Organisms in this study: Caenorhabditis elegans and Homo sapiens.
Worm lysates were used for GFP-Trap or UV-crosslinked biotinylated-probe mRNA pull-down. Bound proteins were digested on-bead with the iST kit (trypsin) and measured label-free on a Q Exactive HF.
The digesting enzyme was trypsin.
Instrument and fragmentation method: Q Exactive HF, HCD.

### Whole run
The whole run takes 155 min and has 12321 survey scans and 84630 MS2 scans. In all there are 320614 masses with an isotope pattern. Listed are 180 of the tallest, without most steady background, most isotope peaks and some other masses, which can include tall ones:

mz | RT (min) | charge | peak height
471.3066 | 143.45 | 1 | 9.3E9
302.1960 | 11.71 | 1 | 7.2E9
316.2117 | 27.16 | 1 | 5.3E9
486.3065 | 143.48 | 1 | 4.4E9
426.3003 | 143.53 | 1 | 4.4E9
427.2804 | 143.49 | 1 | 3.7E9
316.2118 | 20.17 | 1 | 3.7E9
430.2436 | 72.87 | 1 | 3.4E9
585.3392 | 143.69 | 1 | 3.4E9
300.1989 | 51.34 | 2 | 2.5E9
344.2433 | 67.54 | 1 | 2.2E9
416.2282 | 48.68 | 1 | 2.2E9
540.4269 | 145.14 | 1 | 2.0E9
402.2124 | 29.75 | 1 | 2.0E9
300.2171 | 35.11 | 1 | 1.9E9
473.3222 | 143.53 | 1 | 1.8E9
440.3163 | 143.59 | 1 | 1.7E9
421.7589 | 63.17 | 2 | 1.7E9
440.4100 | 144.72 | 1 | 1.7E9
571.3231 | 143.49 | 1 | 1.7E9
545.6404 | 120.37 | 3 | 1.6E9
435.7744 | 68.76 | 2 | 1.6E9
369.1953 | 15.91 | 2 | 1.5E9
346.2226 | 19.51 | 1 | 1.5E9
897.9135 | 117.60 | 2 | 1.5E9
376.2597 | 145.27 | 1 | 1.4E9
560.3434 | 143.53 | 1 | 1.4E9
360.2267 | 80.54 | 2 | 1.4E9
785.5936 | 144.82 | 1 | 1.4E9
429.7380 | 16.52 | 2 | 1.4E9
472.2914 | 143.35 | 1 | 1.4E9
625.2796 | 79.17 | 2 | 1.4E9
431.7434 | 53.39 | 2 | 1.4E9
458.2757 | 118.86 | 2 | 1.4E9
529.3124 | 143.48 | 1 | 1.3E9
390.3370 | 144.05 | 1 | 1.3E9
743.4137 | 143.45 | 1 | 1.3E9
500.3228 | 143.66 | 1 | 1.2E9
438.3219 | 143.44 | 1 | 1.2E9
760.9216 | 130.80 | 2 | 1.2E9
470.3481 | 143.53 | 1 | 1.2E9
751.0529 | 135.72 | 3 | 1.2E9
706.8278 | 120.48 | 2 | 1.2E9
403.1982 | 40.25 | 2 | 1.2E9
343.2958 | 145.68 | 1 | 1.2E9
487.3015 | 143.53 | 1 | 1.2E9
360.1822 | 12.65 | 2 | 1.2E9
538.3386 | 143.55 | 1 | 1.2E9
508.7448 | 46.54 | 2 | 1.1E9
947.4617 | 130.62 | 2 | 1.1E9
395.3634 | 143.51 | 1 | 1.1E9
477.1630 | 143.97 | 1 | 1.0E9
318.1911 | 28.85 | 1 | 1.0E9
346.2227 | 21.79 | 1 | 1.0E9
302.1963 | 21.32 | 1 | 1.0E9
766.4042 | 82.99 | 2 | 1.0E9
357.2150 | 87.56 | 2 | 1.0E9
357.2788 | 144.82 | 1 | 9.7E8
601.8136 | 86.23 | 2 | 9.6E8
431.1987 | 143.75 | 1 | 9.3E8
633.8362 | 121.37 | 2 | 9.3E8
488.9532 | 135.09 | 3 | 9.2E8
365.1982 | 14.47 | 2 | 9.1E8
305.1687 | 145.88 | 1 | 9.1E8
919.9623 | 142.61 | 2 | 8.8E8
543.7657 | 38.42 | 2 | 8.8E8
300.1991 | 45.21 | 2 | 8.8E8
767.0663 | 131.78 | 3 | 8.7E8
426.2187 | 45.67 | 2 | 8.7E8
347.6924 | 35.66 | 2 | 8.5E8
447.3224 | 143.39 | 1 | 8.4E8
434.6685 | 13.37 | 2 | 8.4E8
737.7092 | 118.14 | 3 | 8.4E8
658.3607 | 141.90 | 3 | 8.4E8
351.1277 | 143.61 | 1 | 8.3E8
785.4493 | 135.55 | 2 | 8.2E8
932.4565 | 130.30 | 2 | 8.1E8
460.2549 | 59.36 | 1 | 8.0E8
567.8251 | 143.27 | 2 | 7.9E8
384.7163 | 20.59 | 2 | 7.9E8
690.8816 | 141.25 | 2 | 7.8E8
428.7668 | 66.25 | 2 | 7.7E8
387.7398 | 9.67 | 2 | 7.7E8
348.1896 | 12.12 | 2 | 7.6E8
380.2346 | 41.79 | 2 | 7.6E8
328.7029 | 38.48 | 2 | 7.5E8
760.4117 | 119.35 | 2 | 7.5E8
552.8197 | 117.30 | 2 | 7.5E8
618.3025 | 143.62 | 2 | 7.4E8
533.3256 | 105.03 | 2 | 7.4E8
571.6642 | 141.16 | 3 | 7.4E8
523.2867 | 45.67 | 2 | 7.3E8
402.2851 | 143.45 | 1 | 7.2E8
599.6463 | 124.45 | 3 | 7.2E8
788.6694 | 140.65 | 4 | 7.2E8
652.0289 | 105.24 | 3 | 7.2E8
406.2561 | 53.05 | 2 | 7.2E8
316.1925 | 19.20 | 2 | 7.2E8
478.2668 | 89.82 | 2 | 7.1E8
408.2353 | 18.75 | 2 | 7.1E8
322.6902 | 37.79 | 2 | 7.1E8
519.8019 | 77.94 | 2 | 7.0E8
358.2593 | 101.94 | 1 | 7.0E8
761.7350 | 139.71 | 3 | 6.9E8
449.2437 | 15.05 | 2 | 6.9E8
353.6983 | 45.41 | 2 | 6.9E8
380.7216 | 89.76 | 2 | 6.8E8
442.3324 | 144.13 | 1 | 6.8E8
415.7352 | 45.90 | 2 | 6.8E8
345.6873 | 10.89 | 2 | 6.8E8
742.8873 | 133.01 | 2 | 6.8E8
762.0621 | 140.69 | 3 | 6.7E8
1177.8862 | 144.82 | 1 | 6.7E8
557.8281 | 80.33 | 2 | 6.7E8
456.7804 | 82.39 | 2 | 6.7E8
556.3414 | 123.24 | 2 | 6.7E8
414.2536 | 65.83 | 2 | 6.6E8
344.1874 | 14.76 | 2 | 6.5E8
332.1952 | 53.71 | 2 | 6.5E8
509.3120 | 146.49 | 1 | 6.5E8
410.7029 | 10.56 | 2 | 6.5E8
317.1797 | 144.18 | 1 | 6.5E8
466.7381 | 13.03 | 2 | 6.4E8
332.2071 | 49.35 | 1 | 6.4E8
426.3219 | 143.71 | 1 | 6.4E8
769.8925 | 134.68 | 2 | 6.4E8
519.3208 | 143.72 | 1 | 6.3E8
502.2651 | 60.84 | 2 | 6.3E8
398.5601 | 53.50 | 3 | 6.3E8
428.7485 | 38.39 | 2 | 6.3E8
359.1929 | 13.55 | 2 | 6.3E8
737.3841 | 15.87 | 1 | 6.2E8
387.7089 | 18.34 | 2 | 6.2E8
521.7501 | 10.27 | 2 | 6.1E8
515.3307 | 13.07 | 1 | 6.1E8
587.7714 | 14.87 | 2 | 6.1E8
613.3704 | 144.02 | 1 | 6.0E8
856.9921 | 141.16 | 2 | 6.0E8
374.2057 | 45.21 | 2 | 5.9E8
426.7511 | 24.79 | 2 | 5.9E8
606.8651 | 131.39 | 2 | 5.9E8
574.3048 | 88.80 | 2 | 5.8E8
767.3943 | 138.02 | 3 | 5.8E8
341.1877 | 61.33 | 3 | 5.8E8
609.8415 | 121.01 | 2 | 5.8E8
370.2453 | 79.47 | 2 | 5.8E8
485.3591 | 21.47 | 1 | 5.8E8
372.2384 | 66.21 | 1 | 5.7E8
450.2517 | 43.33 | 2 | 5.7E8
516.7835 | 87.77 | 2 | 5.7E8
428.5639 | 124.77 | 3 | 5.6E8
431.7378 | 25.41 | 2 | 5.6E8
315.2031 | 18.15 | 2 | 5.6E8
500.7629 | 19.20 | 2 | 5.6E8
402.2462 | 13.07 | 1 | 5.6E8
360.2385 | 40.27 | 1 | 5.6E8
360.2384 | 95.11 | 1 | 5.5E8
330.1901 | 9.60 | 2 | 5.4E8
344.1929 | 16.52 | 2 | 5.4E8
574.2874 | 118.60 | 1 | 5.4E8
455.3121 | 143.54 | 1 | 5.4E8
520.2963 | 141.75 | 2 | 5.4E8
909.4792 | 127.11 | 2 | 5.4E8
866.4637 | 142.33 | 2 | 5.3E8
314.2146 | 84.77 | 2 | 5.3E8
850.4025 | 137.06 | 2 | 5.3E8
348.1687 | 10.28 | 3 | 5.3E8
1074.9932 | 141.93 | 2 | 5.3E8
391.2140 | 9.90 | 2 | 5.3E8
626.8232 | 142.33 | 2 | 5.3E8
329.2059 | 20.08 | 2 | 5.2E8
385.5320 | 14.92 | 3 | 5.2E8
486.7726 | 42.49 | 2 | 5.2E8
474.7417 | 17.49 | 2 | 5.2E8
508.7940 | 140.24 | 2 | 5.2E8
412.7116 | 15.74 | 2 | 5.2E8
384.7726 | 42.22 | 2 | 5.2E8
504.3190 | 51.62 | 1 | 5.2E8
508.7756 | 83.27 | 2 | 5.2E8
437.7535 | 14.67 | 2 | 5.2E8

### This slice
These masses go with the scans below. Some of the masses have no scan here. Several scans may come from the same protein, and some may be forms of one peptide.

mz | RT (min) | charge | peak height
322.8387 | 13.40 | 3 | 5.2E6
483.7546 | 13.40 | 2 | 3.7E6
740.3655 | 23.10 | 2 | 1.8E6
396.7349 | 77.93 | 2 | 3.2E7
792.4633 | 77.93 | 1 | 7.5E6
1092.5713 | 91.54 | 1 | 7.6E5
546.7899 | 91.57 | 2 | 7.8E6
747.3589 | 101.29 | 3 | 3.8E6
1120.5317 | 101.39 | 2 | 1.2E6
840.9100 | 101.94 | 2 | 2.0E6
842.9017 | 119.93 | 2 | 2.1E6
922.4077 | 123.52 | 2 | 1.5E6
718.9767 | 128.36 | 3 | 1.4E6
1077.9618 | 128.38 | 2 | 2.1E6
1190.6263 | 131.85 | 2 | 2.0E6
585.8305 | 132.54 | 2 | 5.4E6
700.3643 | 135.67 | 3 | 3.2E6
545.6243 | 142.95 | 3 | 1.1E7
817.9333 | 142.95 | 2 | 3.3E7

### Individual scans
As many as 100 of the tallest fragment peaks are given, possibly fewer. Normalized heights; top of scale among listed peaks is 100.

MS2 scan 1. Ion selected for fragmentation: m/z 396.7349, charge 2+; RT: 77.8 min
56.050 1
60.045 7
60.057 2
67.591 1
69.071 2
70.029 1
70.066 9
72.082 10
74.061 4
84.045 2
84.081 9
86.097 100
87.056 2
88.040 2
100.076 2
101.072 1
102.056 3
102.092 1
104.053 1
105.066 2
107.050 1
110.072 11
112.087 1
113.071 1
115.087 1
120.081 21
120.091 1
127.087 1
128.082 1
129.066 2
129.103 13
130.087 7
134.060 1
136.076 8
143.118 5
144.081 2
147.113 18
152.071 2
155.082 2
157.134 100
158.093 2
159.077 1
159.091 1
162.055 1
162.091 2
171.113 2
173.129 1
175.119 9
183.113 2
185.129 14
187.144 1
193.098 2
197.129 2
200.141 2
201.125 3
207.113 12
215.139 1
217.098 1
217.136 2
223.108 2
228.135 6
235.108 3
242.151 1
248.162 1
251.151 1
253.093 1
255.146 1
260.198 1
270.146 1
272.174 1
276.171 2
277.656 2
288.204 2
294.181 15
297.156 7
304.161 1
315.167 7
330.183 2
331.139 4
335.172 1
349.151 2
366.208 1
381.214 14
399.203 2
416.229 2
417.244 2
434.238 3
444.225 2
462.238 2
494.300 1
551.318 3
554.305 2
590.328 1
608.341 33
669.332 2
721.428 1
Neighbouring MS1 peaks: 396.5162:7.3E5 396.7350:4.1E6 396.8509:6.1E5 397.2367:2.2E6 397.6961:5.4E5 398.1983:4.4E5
Annotation:
m/z 147.11: y1 +K
m/z 294.18: y2 +F
m/z 381.21: y3 +S
m/z 494.30: y4 +I
m/z 551.32: y5 +G
m/z 608.34: y6 +G
m/z 721.43: y7 +I
m/z 185.13: b2 +AI
m/z 242.15: b3 +G
m/z 129.10: y1-H2O
m/z 130.09: y1-NH3
m/z 276.17: y2-H2O
m/z 590.33: y6-H2O
m/z 157.13: a2
m/z 143.12: internal-IG-CO
m/z 171.11: internal-IG
m/z 173.13: internal-IS-CO
m/z 183.11: internal-IS-H2O
m/z 201.13: internal-IS
m/z 207.11: internal-SF-CO
m/z 217.10: internal-SF-H2O
m/z 228.14: internal-IGG
m/z 235.11: internal-SF
m/z 315.17: internal-GGIS
m/z 60.05: imm(S)
m/z 84.08: imm(K-NH3)
m/z 86.10: imm(L/I)
m/z 120.08: imm(F)
Peptide: AIGGISFK (confidence 0.99)
From: Amine oxidase (C34H4.1, O45144)

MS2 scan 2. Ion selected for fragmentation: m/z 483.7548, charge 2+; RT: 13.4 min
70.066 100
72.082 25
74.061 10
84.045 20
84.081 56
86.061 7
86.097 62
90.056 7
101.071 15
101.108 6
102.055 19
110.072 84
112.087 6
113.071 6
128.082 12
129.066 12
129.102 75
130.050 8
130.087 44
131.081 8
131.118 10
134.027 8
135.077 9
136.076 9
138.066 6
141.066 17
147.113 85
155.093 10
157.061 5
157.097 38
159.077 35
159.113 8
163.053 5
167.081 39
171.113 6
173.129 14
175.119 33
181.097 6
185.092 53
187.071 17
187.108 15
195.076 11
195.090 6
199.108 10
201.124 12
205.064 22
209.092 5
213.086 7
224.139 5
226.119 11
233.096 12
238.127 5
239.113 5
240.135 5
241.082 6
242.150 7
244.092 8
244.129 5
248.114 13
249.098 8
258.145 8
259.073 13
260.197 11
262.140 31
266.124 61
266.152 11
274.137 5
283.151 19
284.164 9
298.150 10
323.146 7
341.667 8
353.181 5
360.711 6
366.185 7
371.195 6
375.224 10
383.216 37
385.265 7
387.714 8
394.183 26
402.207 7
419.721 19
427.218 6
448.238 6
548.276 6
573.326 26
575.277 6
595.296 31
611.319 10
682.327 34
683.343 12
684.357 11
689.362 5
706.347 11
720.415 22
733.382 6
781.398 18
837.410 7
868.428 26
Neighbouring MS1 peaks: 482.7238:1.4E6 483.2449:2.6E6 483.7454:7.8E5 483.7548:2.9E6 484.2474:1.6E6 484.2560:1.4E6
Annotation:
m/z 147.11: y1 +K
m/z 262.14: y2 +D
m/z 375.22: y3 +I
m/z 573.33: y5 +PT
m/z 419.72: y7^2+ +HQ
m/z 448.24: y8^2+ +G
m/z 129.07: b2 +AG
m/z 266.12: b3 +H
m/z 394.18: b4 +Q
m/z 129.10: y1-H2O
m/z 130.09: y1-NH3
m/z 244.13: y2-H2O
m/z 684.36: y6-NH3
m/z 248.11: b3-H2O
m/z 101.07: a2
m/z 238.13: a3
m/z 323.15: internal-GHQ
m/z 427.22: internal-PTID
m/z 70.07: imm(P)
m/z 74.06: imm(T)
m/z 84.05: imm(Q-NH3)
m/z 84.08: imm(K-NH3)
m/z 86.10: imm(L/I)
m/z 101.11: imm(K)
m/z 110.07: imm(H)
Peptide: AGHQPTIDK (confidence 0.99)
From: Puromycin-sensitive aminopeptidase (pam-1, Q4TT88)

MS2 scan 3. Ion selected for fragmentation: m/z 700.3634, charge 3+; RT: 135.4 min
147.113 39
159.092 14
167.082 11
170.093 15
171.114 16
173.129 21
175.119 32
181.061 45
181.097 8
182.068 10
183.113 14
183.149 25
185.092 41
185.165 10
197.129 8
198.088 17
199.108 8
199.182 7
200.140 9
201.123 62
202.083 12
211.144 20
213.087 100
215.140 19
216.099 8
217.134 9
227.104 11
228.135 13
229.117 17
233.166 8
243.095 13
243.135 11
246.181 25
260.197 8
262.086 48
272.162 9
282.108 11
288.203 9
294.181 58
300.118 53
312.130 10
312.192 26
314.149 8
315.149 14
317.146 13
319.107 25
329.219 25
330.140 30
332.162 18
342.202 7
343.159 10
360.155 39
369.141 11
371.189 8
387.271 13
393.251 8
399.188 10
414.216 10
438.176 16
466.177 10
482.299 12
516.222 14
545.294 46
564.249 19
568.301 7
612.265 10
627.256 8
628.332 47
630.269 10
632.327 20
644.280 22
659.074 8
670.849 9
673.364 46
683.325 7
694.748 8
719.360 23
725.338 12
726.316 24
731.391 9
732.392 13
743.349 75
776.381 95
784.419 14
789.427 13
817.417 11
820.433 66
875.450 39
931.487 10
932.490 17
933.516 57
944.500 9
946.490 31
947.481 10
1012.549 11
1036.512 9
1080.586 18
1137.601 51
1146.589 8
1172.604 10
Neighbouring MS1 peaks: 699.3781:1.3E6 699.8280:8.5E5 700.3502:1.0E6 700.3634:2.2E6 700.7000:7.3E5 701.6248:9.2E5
Annotation:
m/z 147.11: y1 +K
m/z 246.18: y2 +V
m/z 545.29: y5 +PSD
m/z 632.33: y6 +S
m/z 719.36: y7 +S
m/z 776.38: y8 +G
m/z 875.45: y9 +V
m/z 946.49: y10 +A
m/z 202.08: b2 +NS
m/z 330.14: b3 +Q
m/z 516.22: b4 +W
m/z 644.28: b5 +Q
m/z 743.35: b6 +V
m/z 312.13: b3-H2O
m/z 627.26: b5-NH3
m/z 725.34: b6-H2O
m/z 726.32: b6-NH3
m/z 228.14: internal-AVG
m/z 272.16: internal-TVA
m/z 282.11: internal-PSD-H2O
m/z 294.18: internal-PIT-H2O
m/z 300.12: internal-PSD
m/z 312.19: internal-PIT
m/z 399.19: internal-PSDV
m/z 414.22: internal-WQV
m/z 482.30: internal-PITVA
m/z 159.09: imm(W)
Peptide: NSQWQVPITVAVGSSPSDVK (confidence 0.99)
From: Puromycin-sensitive aminopeptidase (pam-1, Q4TT88)

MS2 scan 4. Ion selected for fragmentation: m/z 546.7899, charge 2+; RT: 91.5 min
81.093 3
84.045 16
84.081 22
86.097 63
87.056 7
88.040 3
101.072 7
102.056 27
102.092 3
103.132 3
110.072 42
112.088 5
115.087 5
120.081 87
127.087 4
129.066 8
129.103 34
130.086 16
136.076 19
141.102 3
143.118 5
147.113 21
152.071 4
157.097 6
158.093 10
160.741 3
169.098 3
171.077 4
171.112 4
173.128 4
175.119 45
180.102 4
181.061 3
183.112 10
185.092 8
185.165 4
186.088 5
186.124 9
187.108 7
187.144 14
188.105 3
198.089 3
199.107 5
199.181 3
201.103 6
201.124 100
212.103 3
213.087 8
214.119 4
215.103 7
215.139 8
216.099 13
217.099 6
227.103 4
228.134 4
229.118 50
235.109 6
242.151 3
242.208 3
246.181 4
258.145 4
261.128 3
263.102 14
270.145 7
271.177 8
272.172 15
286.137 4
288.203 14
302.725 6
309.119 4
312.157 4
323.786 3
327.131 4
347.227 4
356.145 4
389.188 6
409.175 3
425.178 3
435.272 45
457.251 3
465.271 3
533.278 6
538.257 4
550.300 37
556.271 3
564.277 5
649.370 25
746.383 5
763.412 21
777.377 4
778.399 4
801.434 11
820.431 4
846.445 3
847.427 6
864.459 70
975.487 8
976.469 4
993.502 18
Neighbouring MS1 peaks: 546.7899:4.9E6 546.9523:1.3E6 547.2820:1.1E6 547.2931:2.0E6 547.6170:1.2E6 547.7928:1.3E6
Annotation:
m/z 175.12: y1 +R
m/z 288.20: y2 +L
m/z 435.27: y3 +F
m/z 550.30: y4 +D
m/z 649.37: y5 +V
m/z 763.41: y6 +N
m/z 864.46: y7 +T
m/z 993.50: y8 +E
m/z 229.12: b2 +VE
m/z 158.09: y1-NH3
m/z 271.18: y2-NH3
m/z 533.28: y4-NH3
m/z 746.38: y6-NH3
m/z 846.45: y7-H2O
m/z 847.43: y7-NH3
m/z 975.49: y8-H2O
m/z 976.47: y8-NH3
m/z 312.16: b3-H2O
m/z 201.12: a2
m/z 186.12: internal-NV-CO
m/z 187.11: internal-VD-CO
m/z 188.11: internal-TN-CO
m/z 198.09: internal-TN-H2O
m/z 214.12: internal-NV
m/z 215.10: internal-VD
m/z 216.10: internal-TN
m/z 235.11: internal-DF-CO
m/z 263.10: internal-DF
m/z 84.05: imm(E-H2O)
m/z 86.10: imm(L/I)
m/z 87.06: imm(N)
m/z 88.04: imm(D)
m/z 102.06: imm(E)
m/z 112.09: imm(R-NH3)
m/z 120.08: imm(F)
Peptide: VETNVDFLR (confidence 0.99)
From: fatty acid amide hydrolase (faah-2, Q17447)

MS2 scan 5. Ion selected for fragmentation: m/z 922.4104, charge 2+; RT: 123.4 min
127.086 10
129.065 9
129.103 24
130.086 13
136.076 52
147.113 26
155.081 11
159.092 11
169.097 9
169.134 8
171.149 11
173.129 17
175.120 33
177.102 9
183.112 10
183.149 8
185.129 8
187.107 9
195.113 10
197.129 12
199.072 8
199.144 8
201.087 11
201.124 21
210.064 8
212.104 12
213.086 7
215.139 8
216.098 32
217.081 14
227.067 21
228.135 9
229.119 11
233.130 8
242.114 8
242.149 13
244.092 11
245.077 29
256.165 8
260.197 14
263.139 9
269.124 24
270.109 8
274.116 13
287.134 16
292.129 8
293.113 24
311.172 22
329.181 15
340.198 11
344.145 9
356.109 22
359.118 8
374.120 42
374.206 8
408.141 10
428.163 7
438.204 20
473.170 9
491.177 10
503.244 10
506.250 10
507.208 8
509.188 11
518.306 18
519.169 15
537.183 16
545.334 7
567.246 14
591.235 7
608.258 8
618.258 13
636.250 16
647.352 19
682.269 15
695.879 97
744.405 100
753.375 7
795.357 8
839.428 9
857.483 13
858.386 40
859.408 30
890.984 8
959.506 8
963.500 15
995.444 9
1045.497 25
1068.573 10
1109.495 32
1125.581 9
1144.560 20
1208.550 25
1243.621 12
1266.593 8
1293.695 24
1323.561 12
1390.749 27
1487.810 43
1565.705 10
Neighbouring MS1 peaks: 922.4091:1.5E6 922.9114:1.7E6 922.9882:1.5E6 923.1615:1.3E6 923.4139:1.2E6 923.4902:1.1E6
Annotation:
m/z 147.11: y1 +K
m/z 438.20: y4 +GM(ox)S
m/z 567.25: y5 +E
m/z 682.27: y6 +D
m/z 795.36: y7 +I
m/z 1109.50: y10 +WGA
m/z 245.08: b2 +ED
m/z 374.12: b3 +E
m/z 537.18: b4 +Y
m/z 636.25: b5 +V
m/z 129.10: y1-H2O
m/z 130.09: y1-NH3
m/z 374.21: y4-CH4SO
m/z 503.24: y5-CH4SO
m/z 1045.50: y10-CH4SO
m/z 1144.56: y11-CH4SO
m/z 227.07: b2-H2O
m/z 356.11: b3-H2O
m/z 519.17: b4-H2O
m/z 217.08: a2
m/z 509.19: a4
m/z 608.26: a5
m/z 242.15: internal-GAI
m/z 408.14: internal-DEY
m/z 507.21: internal-DEYV
m/z 136.08: imm(Y)
m/z 159.09: imm(W)
Peptide: EDEYVVWGAIDEGM(ox)SK (confidence 0.99)
From: Puromycin-sensitive aminopeptidase (pam-1, Q4TT88)
Probable second peptide in the scan: ASGAAPPPAGPNPLEPVFR, charge 2, m/z 922.99; its peaks: y1 175.12, b3 216.10, b4 287.13, y4 518.31, y5 647.35, y12 1293.70, y13 1390.75, y14 1487.81

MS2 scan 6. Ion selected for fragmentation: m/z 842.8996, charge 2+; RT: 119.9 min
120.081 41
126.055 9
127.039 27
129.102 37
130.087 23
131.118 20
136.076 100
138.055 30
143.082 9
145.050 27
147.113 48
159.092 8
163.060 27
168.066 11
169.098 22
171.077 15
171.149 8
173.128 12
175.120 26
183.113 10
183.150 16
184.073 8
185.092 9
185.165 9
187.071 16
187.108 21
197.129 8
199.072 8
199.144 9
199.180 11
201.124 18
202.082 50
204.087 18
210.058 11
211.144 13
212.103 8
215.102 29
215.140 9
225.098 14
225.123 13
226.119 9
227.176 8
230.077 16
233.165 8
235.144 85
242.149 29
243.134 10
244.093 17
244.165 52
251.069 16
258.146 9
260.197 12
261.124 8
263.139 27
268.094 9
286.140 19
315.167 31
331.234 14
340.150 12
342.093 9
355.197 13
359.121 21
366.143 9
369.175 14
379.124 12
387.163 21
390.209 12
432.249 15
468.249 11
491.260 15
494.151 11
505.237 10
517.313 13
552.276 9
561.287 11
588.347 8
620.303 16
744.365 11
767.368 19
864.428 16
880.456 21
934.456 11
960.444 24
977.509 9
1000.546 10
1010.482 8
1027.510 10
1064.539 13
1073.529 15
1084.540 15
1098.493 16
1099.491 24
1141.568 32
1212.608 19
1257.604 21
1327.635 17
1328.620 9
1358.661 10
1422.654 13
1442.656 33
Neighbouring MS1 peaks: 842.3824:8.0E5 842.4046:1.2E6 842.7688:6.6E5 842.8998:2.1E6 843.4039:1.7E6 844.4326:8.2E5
Annotation:
m/z 147.11: y1 +K
m/z 260.20: y2 +I
m/z 331.23: y3 +A
m/z 517.31: y4 +W
m/z 588.35: y5 +A
m/z 864.43: y7 +EM(ox)
m/z 977.51: y8 +I
m/z 1064.54: y9 +S
m/z 1422.65: y12 +NDE
m/z 263.14: b2 +YV
m/z 129.10: y1-H2O
m/z 130.09: y1-NH3
m/z 1000.55: y9-CH4SO
m/z 1358.66: y12-CH4SO
m/z 235.14: a2
m/z 359.12: internal-NDE
m/z 136.08: imm(Y)
m/z 159.09: imm(W)
Peptide: YVNDESIEM(ox)AWAIK (confidence 0.99)
From: Polysaccharide biosynthesis domain-containing protein (CELE_Y54E5A.5, Q9XWK2)

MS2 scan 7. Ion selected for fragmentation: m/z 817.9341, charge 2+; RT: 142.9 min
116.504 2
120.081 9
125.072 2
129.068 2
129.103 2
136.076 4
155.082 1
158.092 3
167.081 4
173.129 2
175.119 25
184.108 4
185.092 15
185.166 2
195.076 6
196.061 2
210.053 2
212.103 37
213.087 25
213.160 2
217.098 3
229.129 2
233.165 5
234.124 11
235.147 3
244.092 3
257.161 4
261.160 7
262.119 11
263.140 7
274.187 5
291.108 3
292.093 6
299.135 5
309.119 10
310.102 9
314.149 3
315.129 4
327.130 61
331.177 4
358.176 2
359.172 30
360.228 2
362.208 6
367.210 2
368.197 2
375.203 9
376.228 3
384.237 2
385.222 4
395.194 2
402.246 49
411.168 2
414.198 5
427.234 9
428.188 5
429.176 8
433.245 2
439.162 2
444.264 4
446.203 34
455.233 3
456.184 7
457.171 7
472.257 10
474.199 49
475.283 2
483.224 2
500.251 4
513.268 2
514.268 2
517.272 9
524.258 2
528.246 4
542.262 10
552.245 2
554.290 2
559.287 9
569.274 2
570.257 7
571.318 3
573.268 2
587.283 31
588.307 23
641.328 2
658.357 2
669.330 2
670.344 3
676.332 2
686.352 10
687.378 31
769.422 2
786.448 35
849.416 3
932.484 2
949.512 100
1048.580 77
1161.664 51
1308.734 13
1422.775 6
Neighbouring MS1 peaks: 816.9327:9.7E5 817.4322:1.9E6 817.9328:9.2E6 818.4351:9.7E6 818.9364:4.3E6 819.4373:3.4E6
Annotation:
m/z 175.12: y1 +R
m/z 274.19: y2 +V
m/z 402.25: y3 +Q
m/z 517.27: y4 +D
m/z 588.31: y5 +A
m/z 687.38: y6 +V
m/z 786.45: y7 +V
m/z 949.51: y8 +Y
m/z 1048.58: y9 +V
m/z 1161.66: y10 +L
m/z 1308.73: y11 +F
m/z 1422.78: y12 +N
m/z 213.09: b2 +DP
m/z 327.13: b3 +N
m/z 474.20: b4 +F
m/z 587.28: b5 +L
m/z 686.35: b6 +V
m/z 849.42: b7 +Y
m/z 158.09: y1-NH3
m/z 257.16: y2-NH3
m/z 384.24: y3-H2O
m/z 385.22: y3-NH3
m/z 500.25: y4-NH3
m/z 769.42: y7-NH3
m/z 932.48: y8-NH3
m/z 195.08: b2-H2O
m/z 309.12: b3-H2O
m/z 310.10: b3-NH3
m/z 456.18: b4-H2O
m/z 457.17: b4-NH3
m/z 569.27: b5-H2O
m/z 570.26: b5-NH3
m/z 669.33: b6-NH3
m/z 185.09: a2
m/z 299.14: a3
m/z 446.20: a4
m/z 559.29: a5
m/z 658.36: a6
m/z 184.11: internal-PN-CO
m/z 185.17: internal-LV-CO
m/z 212.10: internal-PN
m/z 213.16: internal-LV
m/z 233.17: internal-FL-CO
m/z 234.12: internal-NF-CO
m/z 235.15: internal-VY-CO
m/z 244.09: internal-DQ
m/z 261.16: internal-FL
m/z 262.12: internal-NF
m/z 263.14: internal-VY
m/z 315.13: internal-ADQ
m/z 359.17: internal-PNF
m/z 360.23: internal-FLV
m/z 362.21: internal-VYV
m/z 375.20: internal-NFL
m/z 414.20: internal-VADQ
m/z 433.25: internal-YVVA
m/z 472.26: internal-PNFL
m/z 120.08: imm(F)
m/z 136.08: imm(Y)
Peptide: DPNFLVYVVADQVR (confidence 0.99)
From: Amine oxidase (C34H4.1, O45144)

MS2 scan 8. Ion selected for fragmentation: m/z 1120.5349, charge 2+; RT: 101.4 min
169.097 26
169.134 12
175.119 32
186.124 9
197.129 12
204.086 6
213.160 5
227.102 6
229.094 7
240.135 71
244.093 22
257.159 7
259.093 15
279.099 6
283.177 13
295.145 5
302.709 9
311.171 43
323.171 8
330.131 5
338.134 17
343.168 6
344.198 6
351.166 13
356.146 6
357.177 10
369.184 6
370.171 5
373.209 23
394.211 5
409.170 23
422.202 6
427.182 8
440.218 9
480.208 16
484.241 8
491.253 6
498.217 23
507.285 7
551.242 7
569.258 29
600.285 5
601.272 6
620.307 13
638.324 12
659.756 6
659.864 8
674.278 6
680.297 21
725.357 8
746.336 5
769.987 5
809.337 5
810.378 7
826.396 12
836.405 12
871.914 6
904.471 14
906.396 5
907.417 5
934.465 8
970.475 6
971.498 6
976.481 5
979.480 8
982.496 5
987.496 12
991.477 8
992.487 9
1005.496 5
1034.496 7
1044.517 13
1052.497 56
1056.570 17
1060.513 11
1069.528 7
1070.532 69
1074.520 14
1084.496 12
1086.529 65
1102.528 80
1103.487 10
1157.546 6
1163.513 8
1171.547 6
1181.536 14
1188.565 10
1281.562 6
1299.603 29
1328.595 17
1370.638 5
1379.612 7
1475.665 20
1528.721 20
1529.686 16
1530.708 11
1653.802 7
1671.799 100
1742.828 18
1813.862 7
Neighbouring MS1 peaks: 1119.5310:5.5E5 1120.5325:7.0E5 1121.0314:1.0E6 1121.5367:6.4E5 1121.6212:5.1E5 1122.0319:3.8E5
Annotation:
m/z 373.21: y3 +PEK
m/z 638.32: y5 +HQ
m/z 725.36: y6 +S
m/z 826.40: y7 +T
m/z 1052.50: y9 +PE
m/z 1181.54: y10 +E
m/z 1328.60: y11 +F
m/z 1475.67: y12 +F
m/z 1671.80: y14 +PV
m/z 836.41: y14^2+
m/z 1742.83: y15 +A
m/z 871.91: y15^2+
m/z 1813.86: y16 +A
m/z 991.48: y18^2+ +PA
m/z 259.09: b2 +EE
m/z 356.15: b3 +P
m/z 427.18: b4 +A
m/z 498.22: b5 +A
m/z 569.26: b6 +A
m/z 1188.57: b11
m/z 484.24: y4-NH3
m/z 620.31: y5-H2O
m/z 1034.50: y9-H2O
m/z 1163.51: y10-H2O
m/z 1653.80: y14-H2O
m/z 934.47: y17-NH3^2+
m/z 982.50: y18-H2O^2+
m/z 338.13: b3-H2O
m/z 409.17: b4-H2O
m/z 480.21: b5-H2O
m/z 551.24: b6-H2O
m/z 240.14: internal-PAA
m/z 311.17: internal-PAAA
m/z 344.20: internal-PVF
m/z 394.21: internal-VFF
m/z 680.30: internal-PETSHQ
Peptide: EEPAAAPVFFEPETSHQPEK (confidence 0.99)
From: Prion-like (glutamine/asparagine-rich) domain bearing protein pqn-59 (pqn-59, O61708)

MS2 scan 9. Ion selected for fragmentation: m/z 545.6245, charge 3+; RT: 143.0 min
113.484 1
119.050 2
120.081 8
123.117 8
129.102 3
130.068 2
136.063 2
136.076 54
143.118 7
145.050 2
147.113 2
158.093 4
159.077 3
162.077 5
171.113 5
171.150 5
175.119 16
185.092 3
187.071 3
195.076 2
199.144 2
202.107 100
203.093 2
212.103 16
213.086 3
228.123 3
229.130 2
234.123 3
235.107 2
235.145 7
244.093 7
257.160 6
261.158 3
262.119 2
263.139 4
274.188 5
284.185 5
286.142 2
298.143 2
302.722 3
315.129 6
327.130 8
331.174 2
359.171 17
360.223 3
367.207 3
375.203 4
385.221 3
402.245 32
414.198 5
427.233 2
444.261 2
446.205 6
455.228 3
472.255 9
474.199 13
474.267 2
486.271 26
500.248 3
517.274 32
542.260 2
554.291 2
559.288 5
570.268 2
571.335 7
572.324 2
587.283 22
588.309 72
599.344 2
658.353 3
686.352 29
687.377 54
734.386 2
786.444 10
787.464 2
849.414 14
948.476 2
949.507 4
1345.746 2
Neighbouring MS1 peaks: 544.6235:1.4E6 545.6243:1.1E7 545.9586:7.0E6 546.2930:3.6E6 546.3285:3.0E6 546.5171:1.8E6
Same neutral mass as scan 7, in a different charge state and at about the same time. The peaks in common include that scan's y1, y2, y3, y4, y5, y6, y7 and y8.
Annotation:
m/z 175.12: y1 +R
m/z 274.19: y2 +V
m/z 402.25: y3 +Q
m/z 517.27: y4 +D
m/z 588.31: y5 +A
m/z 687.38: y6 +V
m/z 786.44: y7 +V
m/z 949.51: y8 +Y
m/z 213.09: b2 +DP
m/z 327.13: b3 +N
m/z 474.20: b4 +F
m/z 587.28: b5 +L
m/z 686.35: b6 +V
m/z 849.41: b7 +Y
m/z 948.48: b8 +V
m/z 158.09: y1-NH3
m/z 257.16: y2-NH3
m/z 385.22: y3-NH3
m/z 500.25: y4-NH3
m/z 286.14: y5-NH3^2+
m/z 572.32: y10-H2O^2+
m/z 195.08: b2-H2O
m/z 185.09: a2
m/z 446.21: a4
m/z 559.29: a5
m/z 658.35: a6
m/z 143.12: internal-VA-CO
m/z 159.08: internal-AD-CO
m/z 171.11: internal-VA
m/z 171.15: internal-VV-CO
m/z 187.07: internal-AD
m/z 199.14: internal-VV
m/z 212.10: internal-PN
m/z 234.12: internal-NF-CO
m/z 235.15: internal-VY-CO
m/z 244.09: internal-DQ
m/z 261.16: internal-FL
m/z 262.12: internal-NF
m/z 263.14: internal-VY
m/z 315.13: internal-ADQ
m/z 359.17: internal-PNF
m/z 375.20: internal-NFL
m/z 414.20: internal-VADQ
m/z 472.26: internal-PNFL
m/z 734.39: internal-PNFLVY
m/z 120.08: imm(F)
m/z 136.08: imm(Y)
Peptide: DPNFLVYVVADQVR (confidence 0.99)
From: Amine oxidase (C34H4.1, O45144)

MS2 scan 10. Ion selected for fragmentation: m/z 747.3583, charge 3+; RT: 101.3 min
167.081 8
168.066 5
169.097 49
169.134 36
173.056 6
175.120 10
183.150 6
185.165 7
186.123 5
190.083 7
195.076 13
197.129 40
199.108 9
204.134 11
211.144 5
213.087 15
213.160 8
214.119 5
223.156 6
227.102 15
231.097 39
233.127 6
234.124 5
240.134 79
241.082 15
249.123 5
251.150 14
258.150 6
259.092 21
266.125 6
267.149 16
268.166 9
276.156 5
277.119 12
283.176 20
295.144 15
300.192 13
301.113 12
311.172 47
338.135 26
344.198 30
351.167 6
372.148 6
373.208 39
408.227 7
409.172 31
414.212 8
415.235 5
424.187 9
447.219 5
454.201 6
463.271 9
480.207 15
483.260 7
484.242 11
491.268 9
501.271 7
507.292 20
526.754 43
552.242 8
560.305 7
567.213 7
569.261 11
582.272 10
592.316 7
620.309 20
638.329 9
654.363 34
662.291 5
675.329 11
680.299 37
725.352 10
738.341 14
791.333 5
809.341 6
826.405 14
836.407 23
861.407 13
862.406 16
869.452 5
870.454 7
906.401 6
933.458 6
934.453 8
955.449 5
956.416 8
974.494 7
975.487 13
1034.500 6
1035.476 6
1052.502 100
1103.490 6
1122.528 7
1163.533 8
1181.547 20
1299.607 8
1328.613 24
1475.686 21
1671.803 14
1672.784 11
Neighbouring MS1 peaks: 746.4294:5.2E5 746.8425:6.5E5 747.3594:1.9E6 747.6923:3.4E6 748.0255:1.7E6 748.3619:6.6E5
Same neutral mass as scan 8, at another charge and at about the same time. Recurring here: that scan's y6, y7, y9, y10, y11, y12, y14 and y14^2+.
Annotation:
m/z 276.16: y2 +EK
m/z 373.21: y3 +P
m/z 501.27: y4 +Q
m/z 638.33: y5 +H
m/z 725.35: y6 +S
m/z 826.41: y7 +T
m/z 955.45: y8 +E
m/z 1052.50: y9 +P
m/z 526.75: y9^2+
m/z 1181.55: y10 +E
m/z 1328.61: y11 +F
m/z 1475.69: y12 +F
m/z 738.34: y12^2+
m/z 1671.80: y14 +PV
m/z 836.41: y14^2+
m/z 259.09: b2 +EE
m/z 569.26: b6
m/z 483.26: y4-H2O
m/z 484.24: y4-NH3
m/z 620.31: y5-H2O
m/z 1034.50: y9-H2O
m/z 1035.48: y9-NH3
m/z 1163.53: y10-H2O
m/z 582.27: y10-H2O^2+
m/z 934.45: y17-NH3^2+
m/z 241.08: b2-H2O
m/z 338.14: b3-H2O
m/z 409.17: b4-H2O
m/z 480.21: b5-H2O
m/z 861.41: b16-H2O^2+
m/z 231.10: a2
m/z 169.10: internal-PA
m/z 169.13: internal-PV-CO
m/z 197.13: internal-PV
m/z 199.11: internal-EP-CO
m/z 214.12: internal-AAA
m/z 227.10: internal-EP
m/z 240.13: internal-PAA
m/z 249.12: internal-FE-CO
m/z 266.13: internal-HQ
m/z 267.15: internal-FF-CO
m/z 268.17: internal-APV
m/z 277.12: internal-FE
m/z 295.14: internal-FF
m/z 311.17: internal-PAAA
m/z 344.20: internal-PVF
m/z 408.23: internal-PAAAP
m/z 415.24: internal-APVF
m/z 424.19: internal-FFE
m/z 491.27: internal-PVFF
m/z 507.29: internal-PAAAPV
m/z 552.24: internal-PETSH
m/z 680.30: internal-PETSHQ
Peptide: EEPAAAPVFFEPETSHQPEK (confidence 0.99)
From: Prion-like (glutamine/asparagine-rich) domain bearing protein pqn-59 (pqn-59, O61708)
Probable second peptide in the scan: DGQAM(ox)LWDLNEGK, charge 2, m/z 746.84; its peaks: b2 173.06, y2 204.13, b3 301.11, y4 447.22, y5 560.31, y6 675.33, y8 974.49

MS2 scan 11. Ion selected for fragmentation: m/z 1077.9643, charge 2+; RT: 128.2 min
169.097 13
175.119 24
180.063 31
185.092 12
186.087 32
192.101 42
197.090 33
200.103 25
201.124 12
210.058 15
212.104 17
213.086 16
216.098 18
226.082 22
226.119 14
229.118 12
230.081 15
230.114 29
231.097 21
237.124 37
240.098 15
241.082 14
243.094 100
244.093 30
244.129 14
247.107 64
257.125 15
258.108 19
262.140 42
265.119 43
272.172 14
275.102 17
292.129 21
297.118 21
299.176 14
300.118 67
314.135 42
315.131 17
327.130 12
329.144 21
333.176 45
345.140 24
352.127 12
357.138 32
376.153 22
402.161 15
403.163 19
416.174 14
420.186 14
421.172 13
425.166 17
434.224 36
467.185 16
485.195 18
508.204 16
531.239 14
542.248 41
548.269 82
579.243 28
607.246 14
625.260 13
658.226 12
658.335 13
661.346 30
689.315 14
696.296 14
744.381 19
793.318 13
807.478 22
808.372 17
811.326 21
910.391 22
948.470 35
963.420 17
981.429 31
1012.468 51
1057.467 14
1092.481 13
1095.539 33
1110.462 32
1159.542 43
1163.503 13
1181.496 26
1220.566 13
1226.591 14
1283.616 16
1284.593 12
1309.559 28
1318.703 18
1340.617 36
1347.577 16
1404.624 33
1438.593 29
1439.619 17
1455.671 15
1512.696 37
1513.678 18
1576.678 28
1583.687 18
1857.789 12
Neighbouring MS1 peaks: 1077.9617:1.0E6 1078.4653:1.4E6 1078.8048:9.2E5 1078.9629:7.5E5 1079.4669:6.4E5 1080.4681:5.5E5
Annotation:
m/z 262.14: y2 +DK
m/z 333.18: y3 +A
m/z 434.22: y4 +T
m/z 548.27: y5 +N
m/z 661.35: y6 +I
m/z 1012.47: y9 +GFM(ox)
m/z 1159.54: y10 +F
m/z 1404.62: y13 +GGM
m/z 1576.68: y15 +GD
m/z 265.12: b2 +YT
m/z 508.20: b4 +EN
m/z 579.24: b5 +A
m/z 244.13: y2-H2O
m/z 531.24: y5-NH3
m/z 1095.54: y10-CH4SO
m/z 1226.59: y11-CH4SO
m/z 1283.62: y12-CH4SO
m/z 247.11: b2-H2O
m/z 376.15: b3-H2O
m/z 237.12: a2
m/z 244.09: internal-AGD
m/z 297.12: internal-ENA-H2O
m/z 315.13: internal-ENA
m/z 327.13: internal-TEN-H2O
m/z 345.14: internal-TEN
m/z 402.16: internal-NTAD
m/z 416.17: internal-TENA
Peptide: YTENAGDGGMFGFM(ox)INTADK (confidence 0.99)
From: Amine oxidase (C34H4.1, O45144)

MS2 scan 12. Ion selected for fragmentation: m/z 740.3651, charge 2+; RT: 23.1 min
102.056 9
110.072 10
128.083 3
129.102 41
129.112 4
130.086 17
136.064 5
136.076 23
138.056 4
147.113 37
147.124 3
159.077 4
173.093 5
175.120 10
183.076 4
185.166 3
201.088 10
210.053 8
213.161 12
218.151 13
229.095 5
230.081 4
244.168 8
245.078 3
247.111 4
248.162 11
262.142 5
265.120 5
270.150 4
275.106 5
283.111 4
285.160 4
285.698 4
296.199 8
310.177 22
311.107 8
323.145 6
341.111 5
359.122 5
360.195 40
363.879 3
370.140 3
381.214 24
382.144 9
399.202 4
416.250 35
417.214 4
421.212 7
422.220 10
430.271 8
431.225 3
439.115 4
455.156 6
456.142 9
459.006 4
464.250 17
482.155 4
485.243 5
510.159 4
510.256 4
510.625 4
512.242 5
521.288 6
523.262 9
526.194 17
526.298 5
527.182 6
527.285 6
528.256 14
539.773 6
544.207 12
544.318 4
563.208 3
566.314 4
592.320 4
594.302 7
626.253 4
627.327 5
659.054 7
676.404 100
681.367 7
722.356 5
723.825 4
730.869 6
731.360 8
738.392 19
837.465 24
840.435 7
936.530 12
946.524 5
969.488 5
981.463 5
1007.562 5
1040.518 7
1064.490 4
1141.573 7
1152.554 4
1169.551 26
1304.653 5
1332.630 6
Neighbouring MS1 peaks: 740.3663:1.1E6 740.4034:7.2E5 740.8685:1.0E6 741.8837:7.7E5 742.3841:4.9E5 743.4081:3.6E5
Annotation:
m/z 147.11: y1 +K
m/z 248.16: y2 +T
m/z 416.25: y4 +PA
m/z 544.32: y5 +Q
m/z 681.37: y6 +H
m/z 738.39: y7 +G
m/z 837.47: y8 +V
m/z 936.53: y9 +V
m/z 1007.56: y10 +A
m/z 245.08: b2 +ED
m/z 359.12: b3 +N
m/z 544.21: b5 +NA
m/z 1064.49: b10
m/z 129.10: y1-H2O
m/z 130.09: y1-NH3
m/z 526.30: y5-H2O
m/z 527.29: y5-NH3
m/z 341.11: b3-H2O
m/z 455.16: b4-H2O
m/z 456.14: b4-NH3
m/z 526.19: b5-H2O
m/z 527.18: b5-NH3
m/z 626.25: b6-NH3
m/z 102.06: a1
m/z 731.36: precursor-H2O^2+
m/z 285.16: internal-NAV
m/z 323.15: internal-GHQ
m/z 399.20: internal-NNAV
m/z 422.22: internal-VGHQ
m/z 110.07: imm(H)
Peptide: EDNNAVVGHQPATK (confidence 0.99)
From: Small, acid-soluble spore protein gamma-type (CELE_F54B8.4, H9G342)

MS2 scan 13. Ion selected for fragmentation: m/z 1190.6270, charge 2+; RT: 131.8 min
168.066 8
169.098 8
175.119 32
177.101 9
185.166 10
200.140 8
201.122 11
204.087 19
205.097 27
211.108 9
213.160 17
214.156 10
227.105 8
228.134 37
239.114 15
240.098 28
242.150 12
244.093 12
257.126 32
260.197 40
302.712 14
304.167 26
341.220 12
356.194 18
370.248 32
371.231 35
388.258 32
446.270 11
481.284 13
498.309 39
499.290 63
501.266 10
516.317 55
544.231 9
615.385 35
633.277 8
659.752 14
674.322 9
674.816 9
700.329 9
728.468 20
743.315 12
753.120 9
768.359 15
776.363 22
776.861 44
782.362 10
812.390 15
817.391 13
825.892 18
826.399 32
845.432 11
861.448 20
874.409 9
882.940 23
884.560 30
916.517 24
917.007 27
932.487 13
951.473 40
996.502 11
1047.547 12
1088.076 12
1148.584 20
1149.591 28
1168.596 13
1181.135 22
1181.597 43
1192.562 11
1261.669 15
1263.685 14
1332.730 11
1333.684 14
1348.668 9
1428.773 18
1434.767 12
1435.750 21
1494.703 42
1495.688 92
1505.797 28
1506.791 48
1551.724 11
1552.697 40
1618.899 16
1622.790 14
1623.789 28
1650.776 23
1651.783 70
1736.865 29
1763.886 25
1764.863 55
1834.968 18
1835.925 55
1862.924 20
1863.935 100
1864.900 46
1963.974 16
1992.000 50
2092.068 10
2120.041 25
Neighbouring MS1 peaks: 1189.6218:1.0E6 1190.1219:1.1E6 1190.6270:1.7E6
Annotation:
m/z 260.20: y2 +LK
m/z 388.26: y3 +Q
m/z 516.32: y4 +Q
m/z 615.39: y5 +V
m/z 728.47: y6 +L
m/z 884.56: y8 +GV
m/z 916.52: y16^2+
m/z 205.10: b2 +GF
m/z 304.17: b3 +V
m/z 951.47: b8
m/z 1149.59: b10 +PT
m/z 1494.70: b13 +ETD
m/z 1551.72: b14 +G
m/z 776.36: b14^2+
m/z 1650.78: b15 +V
m/z 825.89: b15^2+
m/z 1763.89: b16 +L
m/z 1862.92: b17 +V
m/z 370.25: y3-H2O
m/z 371.23: y3-NH3
m/z 498.31: y4-H2O
m/z 499.29: y4-NH3
m/z 817.39: b15-NH3^2+
m/z 177.10: a2
m/z 1622.79: a15
m/z 1181.14: precursor-NH3^2+
m/z 341.22: internal-LVQ
m/z 356.19: internal-VQQ
m/z 544.23: internal-PTETD
m/z 776.86: b14^2+ M+1
m/z 826.40: b15^2+ M+1
m/z 1623.79: a15 M+1
m/z 1651.78: b15 M+1
m/z 1863.94: b17 M+1
Peptide: GFVQDTFRPTETDGVLVQQLK isolated at M+2 (confidence 0.98)
From: fatty acid amide hydrolase (faah-2, Q17447)

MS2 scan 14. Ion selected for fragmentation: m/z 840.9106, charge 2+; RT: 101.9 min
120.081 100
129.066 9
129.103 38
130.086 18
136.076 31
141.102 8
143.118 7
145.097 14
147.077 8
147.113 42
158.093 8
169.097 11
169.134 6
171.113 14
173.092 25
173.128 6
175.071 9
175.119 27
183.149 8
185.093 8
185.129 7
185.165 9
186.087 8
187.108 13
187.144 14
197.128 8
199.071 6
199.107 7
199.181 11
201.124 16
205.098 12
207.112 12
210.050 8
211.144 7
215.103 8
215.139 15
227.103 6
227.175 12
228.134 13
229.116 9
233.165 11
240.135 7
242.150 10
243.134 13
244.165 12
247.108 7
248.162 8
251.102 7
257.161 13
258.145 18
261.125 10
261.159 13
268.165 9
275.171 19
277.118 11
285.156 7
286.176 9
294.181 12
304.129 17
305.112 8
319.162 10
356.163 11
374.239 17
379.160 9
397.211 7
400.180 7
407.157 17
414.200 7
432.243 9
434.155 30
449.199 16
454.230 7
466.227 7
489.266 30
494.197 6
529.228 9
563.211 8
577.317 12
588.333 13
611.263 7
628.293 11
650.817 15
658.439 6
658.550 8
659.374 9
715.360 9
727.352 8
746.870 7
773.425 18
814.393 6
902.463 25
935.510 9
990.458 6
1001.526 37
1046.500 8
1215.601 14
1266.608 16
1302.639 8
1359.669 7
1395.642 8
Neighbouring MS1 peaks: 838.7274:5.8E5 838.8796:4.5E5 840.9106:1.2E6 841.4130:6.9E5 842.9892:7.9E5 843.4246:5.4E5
Annotation:
m/z 147.11: y1 +K
m/z 275.17: y2 +Q
m/z 374.24: y3 +V
m/z 489.27: y4 +D
m/z 588.33: y5 +V
m/z 659.37: y6 +A
m/z 773.43: y7 +N
m/z 902.46: y8 +E
m/z 1001.53: y9 +V
m/z 1302.64: y12 +SDV
m/z 1359.67: y13 +G
m/z 175.07: b2 +SS
m/z 379.16: b4 +FG
m/z 129.10: y1-H2O
m/z 130.09: y1-NH3
m/z 257.16: y2-H2O
m/z 258.15: y2-NH3
m/z 304.13: b3-H2O
m/z 563.21: b6-H2O
m/z 147.08: a2
m/z 285.16: internal-NAV
m/z 400.18: internal-NAVD
m/z 407.16: internal-FGSD
m/z 414.20: internal-VENA
m/z 120.08: imm(F)
Peptide: SSFGSDVVENAVDVQK (confidence 0.99)
From: Carboxylic ester hydrolase (cest-32, Q95YC4)

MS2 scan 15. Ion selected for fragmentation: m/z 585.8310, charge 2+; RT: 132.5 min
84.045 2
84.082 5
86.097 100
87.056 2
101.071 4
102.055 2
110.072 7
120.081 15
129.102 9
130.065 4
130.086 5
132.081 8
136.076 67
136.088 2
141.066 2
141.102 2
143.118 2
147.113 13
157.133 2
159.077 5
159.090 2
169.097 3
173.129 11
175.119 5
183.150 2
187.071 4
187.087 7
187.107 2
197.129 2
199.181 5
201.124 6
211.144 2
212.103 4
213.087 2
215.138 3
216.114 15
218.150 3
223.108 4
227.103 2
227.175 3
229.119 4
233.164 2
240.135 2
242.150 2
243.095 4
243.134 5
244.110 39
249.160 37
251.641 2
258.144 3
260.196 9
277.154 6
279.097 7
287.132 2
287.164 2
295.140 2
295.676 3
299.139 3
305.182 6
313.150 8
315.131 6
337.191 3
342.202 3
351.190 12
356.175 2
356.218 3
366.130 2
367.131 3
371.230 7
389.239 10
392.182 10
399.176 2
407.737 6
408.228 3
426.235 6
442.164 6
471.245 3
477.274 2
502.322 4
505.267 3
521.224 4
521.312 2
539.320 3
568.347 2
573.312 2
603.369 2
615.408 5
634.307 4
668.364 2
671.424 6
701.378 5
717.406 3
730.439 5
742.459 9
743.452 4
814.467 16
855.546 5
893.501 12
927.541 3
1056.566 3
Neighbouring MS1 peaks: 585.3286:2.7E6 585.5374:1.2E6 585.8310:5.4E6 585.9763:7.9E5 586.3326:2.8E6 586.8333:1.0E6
Annotation:
m/z 147.11: y1 +K
m/z 389.24: y3 +LE
m/z 502.32: y4 +L
m/z 603.37: y5 +T
m/z 717.41: y6 +N
m/z 814.47: y7 +P
m/z 407.74: y7^2+
m/z 927.54: y8 +L
m/z 244.11: b2 +GW
m/z 129.10: y1-H2O
m/z 130.09: y1-NH3
m/z 258.14: y2-H2O
m/z 371.23: y3-H2O
m/z 216.11: a2
m/z 295.14: internal-PNT-H2O
m/z 313.15: internal-PNT
m/z 356.22: internal-LLE
m/z 426.24: internal-LPNT
m/z 539.32: internal-PNTLL
m/z 668.36: internal-PNTLLE
m/z 84.05: imm(E-H2O)
m/z 84.08: imm(K-NH3)
m/z 86.10: imm(L/I)
m/z 87.06: imm(N)
m/z 102.06: imm(E)
m/z 159.09: imm(W)
Peptide: GWLPNTLLEK (confidence 0.98)
From: General transcription factor 3C polypeptide 5 (tftc-5, Q22093)

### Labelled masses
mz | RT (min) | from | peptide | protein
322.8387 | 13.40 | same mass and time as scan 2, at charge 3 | AGHQPTIDK | pam-1
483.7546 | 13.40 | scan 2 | AGHQPTIDK | pam-1
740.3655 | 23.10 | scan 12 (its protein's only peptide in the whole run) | EDNNAVVGHQPATK | Small, acid-soluble spore protein gamma-type (H9G342) (rests on one peptide)
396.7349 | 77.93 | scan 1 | AIGGISFK | C34H4.1
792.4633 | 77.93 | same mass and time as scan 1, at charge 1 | AIGGISFK | C34H4.1
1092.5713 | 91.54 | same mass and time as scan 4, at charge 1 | VETNVDFLR | faah-2
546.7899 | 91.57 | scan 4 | VETNVDFLR | faah-2
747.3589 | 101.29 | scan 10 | EEPAAAPVFFEPETSHQPEK | pqn-59
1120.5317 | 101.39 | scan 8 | EEPAAAPVFFEPETSHQPEK | pqn-59
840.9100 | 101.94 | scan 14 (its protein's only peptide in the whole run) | SSFGSDVVENAVDVQK | cest-32 (rests on one peptide)
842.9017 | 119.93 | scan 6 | YVNDESIEM(ox)AWAIK | Polysaccharide biosynthesis domain-containing protein (Q9XWK2)
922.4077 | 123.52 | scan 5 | EDEYVVWGAIDEGM(ox)SK | pam-1
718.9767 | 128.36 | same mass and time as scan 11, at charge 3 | YTENAGDGGMFGFM(ox)INTADK | C34H4.1
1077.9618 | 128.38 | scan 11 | YTENAGDGGMFGFM(ox)INTADK | C34H4.1
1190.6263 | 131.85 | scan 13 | GFVQDTFRPTETDGVLVQQLK isolated at M+2 | faah-2
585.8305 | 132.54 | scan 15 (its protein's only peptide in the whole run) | GWLPNTLLEK | tftc-5 (rests on one peptide)
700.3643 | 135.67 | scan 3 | NSQWQVPITVAVGSSPSDVK | pam-1
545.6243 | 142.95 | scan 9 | DPNFLVYVVADQVR | C34H4.1
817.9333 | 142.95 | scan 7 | DPNFLVYVVADQVR | C34H4.1

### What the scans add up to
- Scans 1, 7, 9 and 11: 3 peptides of Amine oxidase (C34H4.1, O45144). These scans cover residues 121-134, 234-241 and 278-297 of its 397 residues.
- Scans 2, 3 and 5: 3 peptides of Puromycin-sensitive aminopeptidase (pam-1, Q4TT88). These scans cover residues 561-580, 670-685 and 742-750 of its 948 residues.
- Scans 4 and 13: 2 peptides of fatty acid amide hydrolase (faah-2, Q17447). These scans cover residues 153-173 and 285-293 of its 571 residues.